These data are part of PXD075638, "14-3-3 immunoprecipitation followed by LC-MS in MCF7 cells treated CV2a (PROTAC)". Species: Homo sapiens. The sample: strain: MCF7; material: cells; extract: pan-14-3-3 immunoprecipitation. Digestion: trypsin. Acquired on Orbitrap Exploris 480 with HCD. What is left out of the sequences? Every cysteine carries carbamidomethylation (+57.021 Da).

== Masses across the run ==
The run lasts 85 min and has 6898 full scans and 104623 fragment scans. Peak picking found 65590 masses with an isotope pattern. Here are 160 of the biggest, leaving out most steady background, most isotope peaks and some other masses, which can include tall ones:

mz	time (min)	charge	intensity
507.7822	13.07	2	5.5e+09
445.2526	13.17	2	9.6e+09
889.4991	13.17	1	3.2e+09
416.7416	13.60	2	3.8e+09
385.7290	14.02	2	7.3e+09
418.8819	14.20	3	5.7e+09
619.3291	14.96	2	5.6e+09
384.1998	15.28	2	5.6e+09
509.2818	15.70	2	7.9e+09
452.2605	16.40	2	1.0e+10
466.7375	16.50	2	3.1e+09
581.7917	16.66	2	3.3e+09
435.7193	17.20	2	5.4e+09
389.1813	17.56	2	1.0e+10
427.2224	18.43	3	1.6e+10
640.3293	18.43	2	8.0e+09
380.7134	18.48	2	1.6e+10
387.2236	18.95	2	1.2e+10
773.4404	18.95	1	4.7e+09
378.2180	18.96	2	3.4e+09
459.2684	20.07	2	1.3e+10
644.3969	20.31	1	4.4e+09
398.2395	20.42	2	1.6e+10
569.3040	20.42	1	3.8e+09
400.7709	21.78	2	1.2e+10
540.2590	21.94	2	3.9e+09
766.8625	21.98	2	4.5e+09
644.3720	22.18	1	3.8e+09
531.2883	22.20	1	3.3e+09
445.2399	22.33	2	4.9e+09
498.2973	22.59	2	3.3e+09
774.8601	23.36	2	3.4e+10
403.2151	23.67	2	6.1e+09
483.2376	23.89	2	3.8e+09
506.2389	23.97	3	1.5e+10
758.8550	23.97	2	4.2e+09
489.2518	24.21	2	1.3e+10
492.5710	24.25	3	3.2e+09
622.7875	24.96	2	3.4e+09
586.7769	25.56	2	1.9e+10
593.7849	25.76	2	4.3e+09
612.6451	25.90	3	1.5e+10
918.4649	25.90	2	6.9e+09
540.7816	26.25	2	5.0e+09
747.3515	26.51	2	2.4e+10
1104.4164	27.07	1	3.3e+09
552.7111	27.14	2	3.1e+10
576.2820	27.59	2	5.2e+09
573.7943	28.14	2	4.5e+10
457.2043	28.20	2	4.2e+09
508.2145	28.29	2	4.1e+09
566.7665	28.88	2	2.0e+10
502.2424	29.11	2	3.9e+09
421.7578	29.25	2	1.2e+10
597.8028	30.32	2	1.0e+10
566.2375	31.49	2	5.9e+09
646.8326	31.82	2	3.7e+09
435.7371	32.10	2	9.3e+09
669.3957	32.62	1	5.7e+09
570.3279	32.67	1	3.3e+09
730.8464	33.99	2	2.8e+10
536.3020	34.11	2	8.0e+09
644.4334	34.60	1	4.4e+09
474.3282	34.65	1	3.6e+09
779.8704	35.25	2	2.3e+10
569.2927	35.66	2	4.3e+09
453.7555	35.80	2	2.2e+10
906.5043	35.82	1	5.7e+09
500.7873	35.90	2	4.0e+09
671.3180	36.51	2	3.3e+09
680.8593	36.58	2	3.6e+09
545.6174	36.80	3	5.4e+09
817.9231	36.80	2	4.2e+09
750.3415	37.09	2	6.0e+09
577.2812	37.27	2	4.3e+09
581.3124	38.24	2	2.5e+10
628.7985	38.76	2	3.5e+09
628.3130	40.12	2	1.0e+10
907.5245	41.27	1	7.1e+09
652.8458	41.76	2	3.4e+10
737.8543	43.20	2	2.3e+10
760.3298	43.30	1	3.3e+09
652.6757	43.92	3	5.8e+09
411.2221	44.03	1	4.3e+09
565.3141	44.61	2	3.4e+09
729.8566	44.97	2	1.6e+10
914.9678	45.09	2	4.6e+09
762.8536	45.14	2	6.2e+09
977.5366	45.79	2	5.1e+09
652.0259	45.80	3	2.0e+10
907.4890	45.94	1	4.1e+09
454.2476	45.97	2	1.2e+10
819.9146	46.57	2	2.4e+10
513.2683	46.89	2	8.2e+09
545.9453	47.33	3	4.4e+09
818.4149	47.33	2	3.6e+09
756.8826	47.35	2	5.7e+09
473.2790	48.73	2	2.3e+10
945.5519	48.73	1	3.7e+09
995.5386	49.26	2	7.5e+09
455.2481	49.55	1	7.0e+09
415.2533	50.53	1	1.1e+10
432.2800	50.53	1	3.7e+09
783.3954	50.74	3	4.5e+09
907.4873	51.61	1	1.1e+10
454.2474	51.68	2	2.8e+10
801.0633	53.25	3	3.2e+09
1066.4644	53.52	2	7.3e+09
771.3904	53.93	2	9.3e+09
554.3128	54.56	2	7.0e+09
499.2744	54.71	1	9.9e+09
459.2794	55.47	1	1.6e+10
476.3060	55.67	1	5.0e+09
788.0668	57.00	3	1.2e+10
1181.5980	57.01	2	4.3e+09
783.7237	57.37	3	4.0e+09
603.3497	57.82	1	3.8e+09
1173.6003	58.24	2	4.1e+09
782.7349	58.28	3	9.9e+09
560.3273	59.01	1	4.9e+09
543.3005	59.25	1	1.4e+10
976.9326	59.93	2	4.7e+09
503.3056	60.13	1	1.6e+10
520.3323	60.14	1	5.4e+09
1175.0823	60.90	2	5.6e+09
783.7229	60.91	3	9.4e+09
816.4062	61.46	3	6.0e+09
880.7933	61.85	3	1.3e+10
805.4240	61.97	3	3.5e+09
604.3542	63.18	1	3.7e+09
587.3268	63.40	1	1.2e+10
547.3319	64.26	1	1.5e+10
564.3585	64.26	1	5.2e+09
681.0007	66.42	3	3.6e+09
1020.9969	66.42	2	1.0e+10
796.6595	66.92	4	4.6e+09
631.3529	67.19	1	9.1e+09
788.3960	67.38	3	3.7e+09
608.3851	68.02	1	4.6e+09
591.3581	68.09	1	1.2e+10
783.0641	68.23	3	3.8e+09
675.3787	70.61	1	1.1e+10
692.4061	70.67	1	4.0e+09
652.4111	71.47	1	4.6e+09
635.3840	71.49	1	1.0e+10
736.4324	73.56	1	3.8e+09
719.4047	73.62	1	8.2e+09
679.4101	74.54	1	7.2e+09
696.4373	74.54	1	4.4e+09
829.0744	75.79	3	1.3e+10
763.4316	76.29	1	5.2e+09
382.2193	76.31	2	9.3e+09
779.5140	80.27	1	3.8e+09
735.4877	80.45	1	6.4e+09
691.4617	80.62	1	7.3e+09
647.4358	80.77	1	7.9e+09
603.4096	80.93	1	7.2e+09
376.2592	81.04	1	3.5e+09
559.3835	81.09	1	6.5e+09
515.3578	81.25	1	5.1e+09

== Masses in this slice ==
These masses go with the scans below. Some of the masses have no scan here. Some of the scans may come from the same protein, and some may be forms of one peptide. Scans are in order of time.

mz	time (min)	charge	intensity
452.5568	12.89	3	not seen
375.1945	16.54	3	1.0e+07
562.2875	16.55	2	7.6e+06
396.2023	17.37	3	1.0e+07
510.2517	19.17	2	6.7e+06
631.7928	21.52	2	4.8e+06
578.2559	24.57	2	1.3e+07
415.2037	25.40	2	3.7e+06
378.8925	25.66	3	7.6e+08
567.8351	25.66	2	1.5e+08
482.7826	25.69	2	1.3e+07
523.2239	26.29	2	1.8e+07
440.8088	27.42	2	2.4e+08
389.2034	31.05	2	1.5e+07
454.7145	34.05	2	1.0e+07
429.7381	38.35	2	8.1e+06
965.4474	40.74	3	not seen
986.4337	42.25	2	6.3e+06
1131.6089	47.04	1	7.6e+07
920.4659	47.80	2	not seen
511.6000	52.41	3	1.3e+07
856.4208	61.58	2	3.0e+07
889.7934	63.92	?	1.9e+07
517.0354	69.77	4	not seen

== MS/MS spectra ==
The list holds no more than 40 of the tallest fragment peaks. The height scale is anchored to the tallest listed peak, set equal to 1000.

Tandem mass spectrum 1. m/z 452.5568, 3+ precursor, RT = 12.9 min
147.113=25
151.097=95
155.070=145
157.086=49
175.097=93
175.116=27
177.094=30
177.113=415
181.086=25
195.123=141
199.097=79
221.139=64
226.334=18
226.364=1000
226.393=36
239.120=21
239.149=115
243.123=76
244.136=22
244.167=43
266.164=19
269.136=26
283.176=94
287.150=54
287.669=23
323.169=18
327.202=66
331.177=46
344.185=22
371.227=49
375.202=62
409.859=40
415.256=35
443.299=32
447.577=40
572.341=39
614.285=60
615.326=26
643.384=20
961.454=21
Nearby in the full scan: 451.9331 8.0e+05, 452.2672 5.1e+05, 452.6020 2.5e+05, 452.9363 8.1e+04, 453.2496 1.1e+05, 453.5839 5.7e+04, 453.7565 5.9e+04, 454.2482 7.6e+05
Marked peaks: [(175.12, "y1"), (266.16, "b2"), (287.67, "y5++"), (375.20, "y3"), (409.86, "y10+++"), (614.29, "y10++"), (961.45, "y8")]
ID: KHEEEEAKAER (medium)

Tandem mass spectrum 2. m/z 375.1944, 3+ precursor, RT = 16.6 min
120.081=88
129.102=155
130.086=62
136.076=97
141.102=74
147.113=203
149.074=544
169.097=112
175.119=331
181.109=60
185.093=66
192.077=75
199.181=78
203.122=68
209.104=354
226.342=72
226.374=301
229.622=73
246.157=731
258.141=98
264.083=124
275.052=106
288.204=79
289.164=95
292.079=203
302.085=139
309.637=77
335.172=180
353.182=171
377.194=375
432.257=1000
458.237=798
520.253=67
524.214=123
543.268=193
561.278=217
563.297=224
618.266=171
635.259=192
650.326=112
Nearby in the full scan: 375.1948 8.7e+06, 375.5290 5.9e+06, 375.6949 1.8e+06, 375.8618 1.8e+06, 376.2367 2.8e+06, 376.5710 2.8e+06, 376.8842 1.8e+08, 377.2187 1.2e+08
Marked peaks: [(141.10, "internal-PA-CO"), (169.10, "internal-PA"), (175.12, "y1"), (181.11, "a2"), (185.09, "internal-PS"), (209.10, "b2"), (288.20, "y2"), (353.18, "internal-PAPS"), (377.19, "b4"), (432.26, "y4"), (458.24, "y9++"), (543.27, "b6-H2O"), (561.28, "b6"), (563.30, "y5"), (650.33, "y6")]
ID: AHPAPSMGSLR (high)

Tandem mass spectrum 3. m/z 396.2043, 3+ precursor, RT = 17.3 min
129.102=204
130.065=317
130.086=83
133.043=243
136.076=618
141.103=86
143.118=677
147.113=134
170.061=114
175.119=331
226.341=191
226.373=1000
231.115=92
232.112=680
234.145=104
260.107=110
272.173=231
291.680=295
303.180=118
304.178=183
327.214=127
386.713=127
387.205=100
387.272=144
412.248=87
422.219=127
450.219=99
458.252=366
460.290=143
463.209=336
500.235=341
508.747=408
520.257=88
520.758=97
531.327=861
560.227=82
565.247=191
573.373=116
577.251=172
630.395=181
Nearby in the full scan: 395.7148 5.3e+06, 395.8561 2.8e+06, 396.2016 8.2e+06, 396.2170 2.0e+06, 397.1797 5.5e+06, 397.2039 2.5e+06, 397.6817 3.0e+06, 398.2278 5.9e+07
Marked peaks: [(133.04, "imm(C(cam))"), (143.12, "a2"), (175.12, "y1"), (303.18, "y2"), (327.21, "b3"), (463.21, "y3"), (500.24, "y7-NH3++"), (508.75, "y7++"), (560.23, "y4-NH3"), (577.25, "y4")]
ID: GIRPWNCQR (fairly high)

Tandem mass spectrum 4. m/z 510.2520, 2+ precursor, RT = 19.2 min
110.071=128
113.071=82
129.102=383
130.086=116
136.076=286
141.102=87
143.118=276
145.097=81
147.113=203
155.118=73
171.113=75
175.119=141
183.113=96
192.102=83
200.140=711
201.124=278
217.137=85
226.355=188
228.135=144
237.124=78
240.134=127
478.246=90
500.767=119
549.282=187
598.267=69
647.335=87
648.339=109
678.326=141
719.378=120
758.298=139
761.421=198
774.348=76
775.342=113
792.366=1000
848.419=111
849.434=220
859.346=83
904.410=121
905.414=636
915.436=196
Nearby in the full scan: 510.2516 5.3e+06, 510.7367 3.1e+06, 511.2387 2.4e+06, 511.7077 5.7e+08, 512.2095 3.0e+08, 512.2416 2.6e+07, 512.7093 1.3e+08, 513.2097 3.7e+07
Marked peaks: [(175.12, "y1"), (200.14, "a2"), (228.14, "b2"), (478.25, "y4"), (549.28, "y5"), (678.33, "y6"), (775.34, "y7-NH3"), (792.37, "y7")]
ID: NINEAMATR (high)

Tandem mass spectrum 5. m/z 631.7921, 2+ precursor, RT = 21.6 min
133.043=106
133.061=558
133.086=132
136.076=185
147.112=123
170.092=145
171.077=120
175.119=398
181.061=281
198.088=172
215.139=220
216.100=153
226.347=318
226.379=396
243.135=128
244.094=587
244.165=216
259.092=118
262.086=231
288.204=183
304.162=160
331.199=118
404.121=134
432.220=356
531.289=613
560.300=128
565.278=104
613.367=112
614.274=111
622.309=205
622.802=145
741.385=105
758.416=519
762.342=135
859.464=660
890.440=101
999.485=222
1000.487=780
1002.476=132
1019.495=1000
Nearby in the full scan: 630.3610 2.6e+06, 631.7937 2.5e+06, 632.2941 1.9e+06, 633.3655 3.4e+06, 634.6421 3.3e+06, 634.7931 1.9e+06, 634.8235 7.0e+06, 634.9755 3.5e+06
Marked peaks: [(133.04, "imm(C(cam))"), (175.12, "y1"), (216.10, "a2"), (244.09, "b2"), (262.09, "internal-CT"), (304.16, "y2"), (404.12, "b3"), (432.22, "y3"), (531.29, "y4"), (565.28, "y9-H2O++"), (741.39, "y6-NH3"), (758.42, "y6"), (859.46, "y7"), (1002.48, "y8-NH3"), (1019.50, "y8")]
ID: N[+0.9840]QCTQVVQER (medium); or NQ[+0.9840]CTQVVQER (very low)
Same sequence; the site is what is uncertain.

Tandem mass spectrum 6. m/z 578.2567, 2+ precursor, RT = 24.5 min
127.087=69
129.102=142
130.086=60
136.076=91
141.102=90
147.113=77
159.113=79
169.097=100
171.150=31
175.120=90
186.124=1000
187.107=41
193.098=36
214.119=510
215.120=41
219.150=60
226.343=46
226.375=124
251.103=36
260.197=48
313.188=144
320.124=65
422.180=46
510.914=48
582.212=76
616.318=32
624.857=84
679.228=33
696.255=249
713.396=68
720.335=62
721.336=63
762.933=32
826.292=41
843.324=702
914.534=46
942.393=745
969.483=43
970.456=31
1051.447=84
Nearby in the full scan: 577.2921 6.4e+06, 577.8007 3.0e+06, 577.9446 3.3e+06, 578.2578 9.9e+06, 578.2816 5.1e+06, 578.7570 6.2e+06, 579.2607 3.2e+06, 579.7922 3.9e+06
Marked peaks: [(175.12, "y1"), (186.12, "a2"), (214.12, "b2"), (313.19, "b3"), (422.18, "y3"), (582.21, "y4"), (679.23, "y5-NH3"), (696.26, "y5"), (826.29, "y6-NH3"), (843.32, "y6"), (942.39, "y7")]
ID: NVVFNCSCR (high)

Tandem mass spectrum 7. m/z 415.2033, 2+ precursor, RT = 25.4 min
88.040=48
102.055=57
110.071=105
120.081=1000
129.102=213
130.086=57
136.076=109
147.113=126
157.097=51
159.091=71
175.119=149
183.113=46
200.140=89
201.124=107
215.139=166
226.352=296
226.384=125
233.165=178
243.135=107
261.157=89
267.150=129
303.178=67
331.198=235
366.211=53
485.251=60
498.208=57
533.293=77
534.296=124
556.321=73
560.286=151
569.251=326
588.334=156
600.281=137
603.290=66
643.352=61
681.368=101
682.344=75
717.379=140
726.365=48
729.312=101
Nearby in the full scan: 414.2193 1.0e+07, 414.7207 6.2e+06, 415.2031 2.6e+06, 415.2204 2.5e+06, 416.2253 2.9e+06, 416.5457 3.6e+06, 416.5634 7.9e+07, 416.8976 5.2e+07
Marked peaks: [(110.07, "imm(H)"), (129.10, "y1-H2O"), (130.09, "y1-NH3"), (147.11, "y1"), (183.11, "b2-H2O"), (201.12, "b2"), (261.16, "y2"), (569.25, "b5")]
ID: SIHACNK (medium)

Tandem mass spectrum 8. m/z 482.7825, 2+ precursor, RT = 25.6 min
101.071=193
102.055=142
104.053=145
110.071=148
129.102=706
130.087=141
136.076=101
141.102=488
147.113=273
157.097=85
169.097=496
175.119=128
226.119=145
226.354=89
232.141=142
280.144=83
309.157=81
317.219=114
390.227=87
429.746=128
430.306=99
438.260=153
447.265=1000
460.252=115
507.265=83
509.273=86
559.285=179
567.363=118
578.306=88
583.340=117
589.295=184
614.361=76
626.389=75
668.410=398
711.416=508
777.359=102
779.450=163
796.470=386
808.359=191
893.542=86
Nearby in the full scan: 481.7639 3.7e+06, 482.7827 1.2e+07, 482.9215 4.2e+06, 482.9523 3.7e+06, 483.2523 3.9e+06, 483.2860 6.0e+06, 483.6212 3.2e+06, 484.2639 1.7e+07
Marked peaks: [(101.07, "imm(Q)"), (110.07, "imm(H)"), (129.10, "y1-H2O"), (130.09, "y1-NH3"), (141.10, "a2"), (147.11, "y1"), (169.10, "b2"), (226.12, "internal-PQ"), (317.22, "y3"), (390.23, "y7-NH3++"), (430.31, "y4"), (438.26, "y8-H2O++"), (447.27, "y8++"), (567.36, "y5"), (668.41, "y6"), (796.47, "y7")]
ID: APQTHLGLK (high)

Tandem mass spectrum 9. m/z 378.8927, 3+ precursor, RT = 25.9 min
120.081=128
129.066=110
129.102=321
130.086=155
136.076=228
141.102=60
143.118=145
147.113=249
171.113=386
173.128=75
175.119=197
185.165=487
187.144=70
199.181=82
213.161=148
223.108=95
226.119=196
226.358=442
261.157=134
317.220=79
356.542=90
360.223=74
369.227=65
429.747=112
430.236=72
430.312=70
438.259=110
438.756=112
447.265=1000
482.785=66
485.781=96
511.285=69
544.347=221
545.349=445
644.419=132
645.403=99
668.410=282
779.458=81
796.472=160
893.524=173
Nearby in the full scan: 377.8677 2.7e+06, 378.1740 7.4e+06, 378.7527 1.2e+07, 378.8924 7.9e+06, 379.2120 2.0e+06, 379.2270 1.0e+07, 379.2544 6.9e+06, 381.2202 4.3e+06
Against scan 8, this peptide measures about 170.11 Da heavier. Shared peaks include that scan's y1, y3, y6, y7 and y8++.
Marked peaks: [(129.07, "internal-GA"), (129.10, "y1-H2O"), (130.09, "y1-NH3"), (143.12, "a2"), (147.11, "y1"), (171.11, "b2"), (226.12, "internal-PQ"), (317.22, "y3"), (438.26, "y8-H2O++"), (438.76, "y8-NH3++"), (447.27, "y8++"), (482.79, "y9++"), (485.78, "b10-H2O++"), (668.41, "y6"), (796.47, "y7"), (893.52, "y8")]
ID: LGAPQTHLGLK (high)

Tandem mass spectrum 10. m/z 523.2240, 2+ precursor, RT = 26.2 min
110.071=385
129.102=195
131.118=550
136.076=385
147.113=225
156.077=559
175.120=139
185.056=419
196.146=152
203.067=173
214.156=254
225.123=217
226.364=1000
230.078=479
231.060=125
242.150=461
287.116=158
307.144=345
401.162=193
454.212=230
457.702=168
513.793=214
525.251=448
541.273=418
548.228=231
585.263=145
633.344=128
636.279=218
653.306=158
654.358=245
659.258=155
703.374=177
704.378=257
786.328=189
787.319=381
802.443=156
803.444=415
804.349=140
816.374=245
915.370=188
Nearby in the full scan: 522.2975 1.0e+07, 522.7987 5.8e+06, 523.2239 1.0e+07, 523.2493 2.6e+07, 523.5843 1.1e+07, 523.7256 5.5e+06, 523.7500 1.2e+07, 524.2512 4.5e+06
Marked peaks: [(129.10, "y1-H2O"), (136.08, "imm(Y)"), (147.11, "y1"), (230.08, "b2"), (307.14, "y2"), (454.21, "y3"), (525.25, "y4"), (636.28, "y5-NH3"), (653.31, "y5"), (816.37, "y6")]
ID: DNYQAFCK (high)

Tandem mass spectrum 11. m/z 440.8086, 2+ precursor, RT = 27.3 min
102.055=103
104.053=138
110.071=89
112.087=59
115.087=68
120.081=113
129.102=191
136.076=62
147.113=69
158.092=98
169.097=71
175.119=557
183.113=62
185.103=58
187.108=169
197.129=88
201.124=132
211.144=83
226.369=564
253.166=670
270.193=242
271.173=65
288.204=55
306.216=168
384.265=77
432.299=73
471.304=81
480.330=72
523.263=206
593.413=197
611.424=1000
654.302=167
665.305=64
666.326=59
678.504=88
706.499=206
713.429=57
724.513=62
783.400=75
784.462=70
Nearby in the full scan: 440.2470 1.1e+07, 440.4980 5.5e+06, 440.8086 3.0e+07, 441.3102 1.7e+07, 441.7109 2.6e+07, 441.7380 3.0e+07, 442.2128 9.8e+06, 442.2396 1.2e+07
Marked peaks: [(112.09, "imm(R-NH3)"), (158.09, "y1-NH3"), (175.12, "y1"), (211.14, "internal-PI"), (253.17, "b2-NH3"), (270.19, "b2"), (271.17, "y2-NH3"), (288.20, "y2"), (306.22, "y5++"), (384.27, "y6++"), (432.30, "precursor-NH3++"), (480.33, "b4"), (593.41, "b5"), (611.42, "y5"), (678.50, "a6"), (706.50, "b6")]
ID: LRPIILR (medium)

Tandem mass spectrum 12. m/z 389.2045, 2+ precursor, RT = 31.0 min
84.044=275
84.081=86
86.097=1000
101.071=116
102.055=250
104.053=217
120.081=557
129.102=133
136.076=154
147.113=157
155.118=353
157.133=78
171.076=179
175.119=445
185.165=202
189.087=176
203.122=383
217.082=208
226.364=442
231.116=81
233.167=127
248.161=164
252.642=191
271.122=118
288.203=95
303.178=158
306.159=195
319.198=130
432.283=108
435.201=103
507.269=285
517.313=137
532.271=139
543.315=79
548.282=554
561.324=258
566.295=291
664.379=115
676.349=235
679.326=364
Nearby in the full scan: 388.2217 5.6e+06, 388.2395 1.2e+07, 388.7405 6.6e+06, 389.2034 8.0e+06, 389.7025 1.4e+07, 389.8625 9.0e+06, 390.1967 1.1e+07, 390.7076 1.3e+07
Marked peaks: [(84.04, "imm(E-H2O)"), (84.08, "imm(K-NH3)"), (86.10, "imm(L/I)"), (102.06, "imm(E)"), (129.10, "y1-H2O"), (147.11, "y1"), (189.09, "a2"), (217.08, "b2"), (248.16, "y2"), (319.20, "y3"), (432.28, "y4"), (543.32, "y5-H2O"), (561.32, "y5"), (676.35, "y6")]
ID: TDELATK (high)

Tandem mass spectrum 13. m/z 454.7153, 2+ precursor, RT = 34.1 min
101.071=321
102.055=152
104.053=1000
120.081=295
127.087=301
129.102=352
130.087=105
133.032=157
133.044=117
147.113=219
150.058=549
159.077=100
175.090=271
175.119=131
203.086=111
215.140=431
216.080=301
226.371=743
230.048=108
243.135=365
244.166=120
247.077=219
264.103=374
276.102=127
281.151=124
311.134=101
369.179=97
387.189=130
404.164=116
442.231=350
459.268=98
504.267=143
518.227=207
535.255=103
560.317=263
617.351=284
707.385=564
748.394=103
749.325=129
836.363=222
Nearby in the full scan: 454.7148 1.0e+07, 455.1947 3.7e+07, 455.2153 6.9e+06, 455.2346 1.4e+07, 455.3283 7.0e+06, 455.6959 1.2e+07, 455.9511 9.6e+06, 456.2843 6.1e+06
Marked peaks: [(102.06, "imm(E)"), (104.05, "imm(M)"), (129.10, "y1-H2O"), (130.09, "y1-NH3"), (133.04, "a1"), (147.11, "y1"), (504.27, "y4"), (617.35, "y5"), (748.39, "y6")]
ID: CMIDIEK (fairly high)

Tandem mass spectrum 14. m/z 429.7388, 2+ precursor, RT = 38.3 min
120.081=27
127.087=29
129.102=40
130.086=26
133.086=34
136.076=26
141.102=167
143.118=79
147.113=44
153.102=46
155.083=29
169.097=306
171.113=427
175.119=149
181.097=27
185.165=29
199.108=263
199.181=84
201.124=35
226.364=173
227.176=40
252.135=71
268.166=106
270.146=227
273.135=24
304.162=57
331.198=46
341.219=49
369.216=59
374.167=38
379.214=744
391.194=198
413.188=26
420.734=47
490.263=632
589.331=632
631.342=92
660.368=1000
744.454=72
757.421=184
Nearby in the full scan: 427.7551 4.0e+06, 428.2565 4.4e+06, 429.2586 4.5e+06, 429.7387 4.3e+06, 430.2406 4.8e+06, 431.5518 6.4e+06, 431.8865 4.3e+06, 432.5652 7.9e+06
Marked peaks: [(141.10, "internal-PA-CO"), (169.10, "internal-PA"), (171.11, "a2"), (175.12, "y1"), (181.10, "b2-H2O"), (199.11, "b2"), (252.14, "b3-H2O"), (268.17, "internal-PAV"), (270.15, "b3"), (304.16, "y2"), (341.22, "a4"), (369.22, "b4"), (374.17, "y3-NH3"), (379.21, "y7++"), (391.19, "y3"), (420.73, "precursor-H2O++"), (490.26, "y4"), (589.33, "y5"), (660.37, "y6"), (757.42, "y7")]
ID: TPAVVSER (high)

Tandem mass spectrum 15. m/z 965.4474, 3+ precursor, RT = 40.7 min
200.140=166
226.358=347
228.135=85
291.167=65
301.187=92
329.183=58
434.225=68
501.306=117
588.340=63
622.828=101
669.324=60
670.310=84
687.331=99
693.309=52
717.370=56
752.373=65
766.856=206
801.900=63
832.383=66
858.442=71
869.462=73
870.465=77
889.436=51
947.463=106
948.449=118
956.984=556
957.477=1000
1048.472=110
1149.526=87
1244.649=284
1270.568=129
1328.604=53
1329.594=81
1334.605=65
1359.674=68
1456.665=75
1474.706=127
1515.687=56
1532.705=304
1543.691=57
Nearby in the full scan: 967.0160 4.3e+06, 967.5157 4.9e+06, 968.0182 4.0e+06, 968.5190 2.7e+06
Marked peaks: [(200.14, "a2"), (228.14, "b2"), (291.17, "y3"), (301.19, "a3"), (329.18, "b3"), (501.31, "y5"), (588.34, "y6"), (766.86, "y15++"), (832.38, "y16++"), (1048.47, "y10"), (1149.53, "y11"), (1334.61, "y13"), (1515.69, "y15-NH3"), (1532.71, "y15")]
ID: NITTGASAASQTQMPTGQTGNCESPLGSK (fairly high)

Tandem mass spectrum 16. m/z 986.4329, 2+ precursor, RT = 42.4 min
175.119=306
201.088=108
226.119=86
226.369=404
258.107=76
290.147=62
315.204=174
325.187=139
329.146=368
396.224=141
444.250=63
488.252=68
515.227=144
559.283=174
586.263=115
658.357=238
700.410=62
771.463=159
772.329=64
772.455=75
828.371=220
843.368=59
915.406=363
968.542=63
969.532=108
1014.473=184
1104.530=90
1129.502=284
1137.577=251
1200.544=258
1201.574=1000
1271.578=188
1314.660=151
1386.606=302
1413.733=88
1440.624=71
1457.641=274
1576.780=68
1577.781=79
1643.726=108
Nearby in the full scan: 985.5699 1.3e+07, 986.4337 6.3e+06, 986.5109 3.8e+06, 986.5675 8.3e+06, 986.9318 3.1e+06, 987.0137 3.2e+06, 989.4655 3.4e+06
Marked peaks: [(201.09, "b2"), (258.11, "internal-EQ"), (315.20, "y3"), (329.15, "b3"), (444.25, "y4"), (515.23, "b4"), (586.26, "b5"), (772.33, "b7"), (828.37, "y8"), (843.37, "b8"), (915.41, "y9"), (1014.47, "y10"), (1129.50, "y11"), (1200.54, "y12"), (1271.58, "y13"), (1386.61, "y14"), (1440.62, "y15-NH3"), (1457.64, "y15"), (1643.73, "y16")]
ID: AEQWADAADVSGPDDEPAK (high)

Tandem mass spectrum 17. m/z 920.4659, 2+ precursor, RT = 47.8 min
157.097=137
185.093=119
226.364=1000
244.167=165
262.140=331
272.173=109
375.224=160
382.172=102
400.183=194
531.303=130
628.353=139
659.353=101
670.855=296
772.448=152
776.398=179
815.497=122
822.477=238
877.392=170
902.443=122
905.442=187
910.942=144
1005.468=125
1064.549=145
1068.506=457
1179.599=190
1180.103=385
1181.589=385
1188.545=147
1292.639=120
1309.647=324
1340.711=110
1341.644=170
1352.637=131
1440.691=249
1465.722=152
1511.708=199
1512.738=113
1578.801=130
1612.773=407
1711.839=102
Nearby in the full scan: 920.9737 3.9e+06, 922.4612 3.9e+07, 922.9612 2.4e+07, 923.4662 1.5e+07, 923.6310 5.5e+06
Marked peaks: [(262.14, "y2"), (375.22, "y3"), (531.30, "b5"), (659.35, "b6"), (772.45, "b7"), (776.40, "y6"), (905.44, "y7"), (1064.55, "b9"), (1068.51, "y8"), (1181.59, "y9"), (1309.65, "y10"), (1352.64, "b11"), (1440.69, "y11"), (1465.72, "b12"), (1578.80, "b13"), (1612.77, "y13"), (1711.84, "y14")]
ID: KVTAMQLYECQLIDK (fairly high)

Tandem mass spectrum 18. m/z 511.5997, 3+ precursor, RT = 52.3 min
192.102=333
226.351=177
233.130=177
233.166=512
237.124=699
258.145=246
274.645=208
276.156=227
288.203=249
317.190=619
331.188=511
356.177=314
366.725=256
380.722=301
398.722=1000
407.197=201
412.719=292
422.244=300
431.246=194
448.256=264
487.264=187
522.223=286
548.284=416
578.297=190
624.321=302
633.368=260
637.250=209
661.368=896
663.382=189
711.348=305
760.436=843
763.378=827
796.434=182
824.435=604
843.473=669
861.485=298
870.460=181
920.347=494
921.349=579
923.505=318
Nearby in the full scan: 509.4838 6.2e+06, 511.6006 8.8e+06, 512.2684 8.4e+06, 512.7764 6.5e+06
Marked peaks: [(192.10, "y3-NH3++"), (237.12, "a2"), (487.26, "y4"), (578.30, "y10++"), (624.32, "y5"), (870.46, "y7")]
ID: YTIGDIFVHSPQR (fairly high)

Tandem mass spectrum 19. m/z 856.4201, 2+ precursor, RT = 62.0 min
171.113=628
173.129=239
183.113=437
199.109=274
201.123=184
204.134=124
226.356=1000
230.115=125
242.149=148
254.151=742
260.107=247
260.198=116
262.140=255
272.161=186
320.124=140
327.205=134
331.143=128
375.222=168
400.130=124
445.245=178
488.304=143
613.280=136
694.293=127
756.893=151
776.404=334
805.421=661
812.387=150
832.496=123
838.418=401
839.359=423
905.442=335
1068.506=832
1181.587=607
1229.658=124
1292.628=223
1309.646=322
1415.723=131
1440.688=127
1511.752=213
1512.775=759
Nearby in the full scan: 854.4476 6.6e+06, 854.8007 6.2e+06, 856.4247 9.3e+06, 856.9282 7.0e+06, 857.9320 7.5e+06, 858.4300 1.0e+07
Against scan 17, the neutral mass is about 128.09 Da lighter. Shared peaks include scan 17's y2, y3, y6, y7, y8, y9, y10 and y11.
Marked peaks: [(173.13, "a2"), (183.11, "b2-H2O"), (201.12, "b2"), (242.15, "internal-QL"), (254.15, "b3-H2O"), (260.11, "internal-MQ"), (262.14, "y2"), (272.16, "b3"), (331.14, "internal-AMQ"), (375.22, "y3"), (488.30, "y4"), (776.40, "y6"), (905.44, "y7"), (1068.51, "y8"), (1181.59, "y9"), (1292.63, "y10-NH3"), (1309.65, "y10"), (1440.69, "y11")]
ID: VTAMQLYECQLIDK (high)

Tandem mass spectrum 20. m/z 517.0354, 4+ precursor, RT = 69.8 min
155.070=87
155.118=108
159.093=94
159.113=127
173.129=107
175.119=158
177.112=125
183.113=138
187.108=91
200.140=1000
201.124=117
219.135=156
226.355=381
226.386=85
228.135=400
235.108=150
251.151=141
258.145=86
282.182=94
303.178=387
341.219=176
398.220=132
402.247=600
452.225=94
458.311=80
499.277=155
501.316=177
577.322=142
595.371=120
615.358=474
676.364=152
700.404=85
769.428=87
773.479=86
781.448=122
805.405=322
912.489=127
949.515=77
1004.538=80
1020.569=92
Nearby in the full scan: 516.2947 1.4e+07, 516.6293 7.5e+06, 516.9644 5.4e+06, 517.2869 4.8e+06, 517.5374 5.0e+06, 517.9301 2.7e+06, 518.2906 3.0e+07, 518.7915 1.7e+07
Marked peaks: [(159.09, "imm(W)"), (175.12, "y1"), (452.23, "b4"), (458.31, "y4"), (577.32, "b11++"), (595.37, "y5"), (781.45, "y6"), (912.49, "b8")]
ID: KDAHLFSIGAIMWHVIAR (fairly high)

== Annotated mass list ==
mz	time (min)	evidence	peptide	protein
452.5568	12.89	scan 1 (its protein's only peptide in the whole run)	KHEEEEAKAER (uncertain)	PSMA4, if the peptide is right (rests on one peptide)
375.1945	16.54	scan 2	AHPAPSMGSLR	SIPA1L2
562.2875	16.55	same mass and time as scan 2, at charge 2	AHPAPSMGSLR	SIPA1L2
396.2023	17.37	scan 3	GIRPWNCQR	SIPA1L2
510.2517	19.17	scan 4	NINEAMATR	SIPA1L2
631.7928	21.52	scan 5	N[+0.9840]QCTQVVQER (site uncertain)	DSP
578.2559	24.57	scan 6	NVVFNCSCR	SIPA1L2
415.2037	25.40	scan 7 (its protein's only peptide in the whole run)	SIHACNK (uncertain)	LRP5, if the peptide is right (rests on one peptide)
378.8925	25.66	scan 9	LGAPQTHLGLK	EFHD2 (or a close relative)
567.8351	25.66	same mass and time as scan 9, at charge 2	LGAPQTHLGLK	EFHD2 (or a close relative)
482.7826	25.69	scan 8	APQTHLGLK	EFHD2 (or a close relative)
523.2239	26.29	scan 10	DNYQAFCK	DSP
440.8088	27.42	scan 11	LRPIILR (uncertain)	-
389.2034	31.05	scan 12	TDELATK	EFHD2
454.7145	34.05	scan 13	CMIDIEK	DSP
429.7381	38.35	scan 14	TPAVVSER	RPS25
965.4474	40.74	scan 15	NITTGASAASQTQMPTGQTGNCESPLGSK	SIPA1L2
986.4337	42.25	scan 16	AEQWADAADVSGPDDEPAK	SIPA1L2
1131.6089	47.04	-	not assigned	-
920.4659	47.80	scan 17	KVTAMQLYECQLIDK	DSP
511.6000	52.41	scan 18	YTIGDIFVHSPQR	SIPA1L2
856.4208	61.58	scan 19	VTAMQLYECQLIDK	DSP
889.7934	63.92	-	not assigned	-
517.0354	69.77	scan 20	KDAHLFSIGAIMWHVIAR	SIPA1L2

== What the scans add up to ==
- Scans 2, 3, 4, 6, 15, 16, 18 and 20: 8 peptides of Signal-induced proliferation-associated 1-like protein 2 (SIPA1L2, Q9P2F8). These scans cover residues 139-151, 319-327, 340-348, 356-384, 845-862, 890-898, 1294-1312 and 1533-1543 of its 1722 residues.
- Scans 5, 10, 13, 17 and 19: 5 peptides of Desmoplakin (DSP, P15924). These scans cover residues 553-559, 893-900, 1803-1812 and 1974-1988 of its 2871 residues.
- Scans 8, 9 and 12: 3 peptides of EF-hand domain-containing protein D2 (EFHD2, Q96C19). These scans cover residues 3-9 and 124-134 of its 240 residues. 2 of the peptides could also come from a close relative.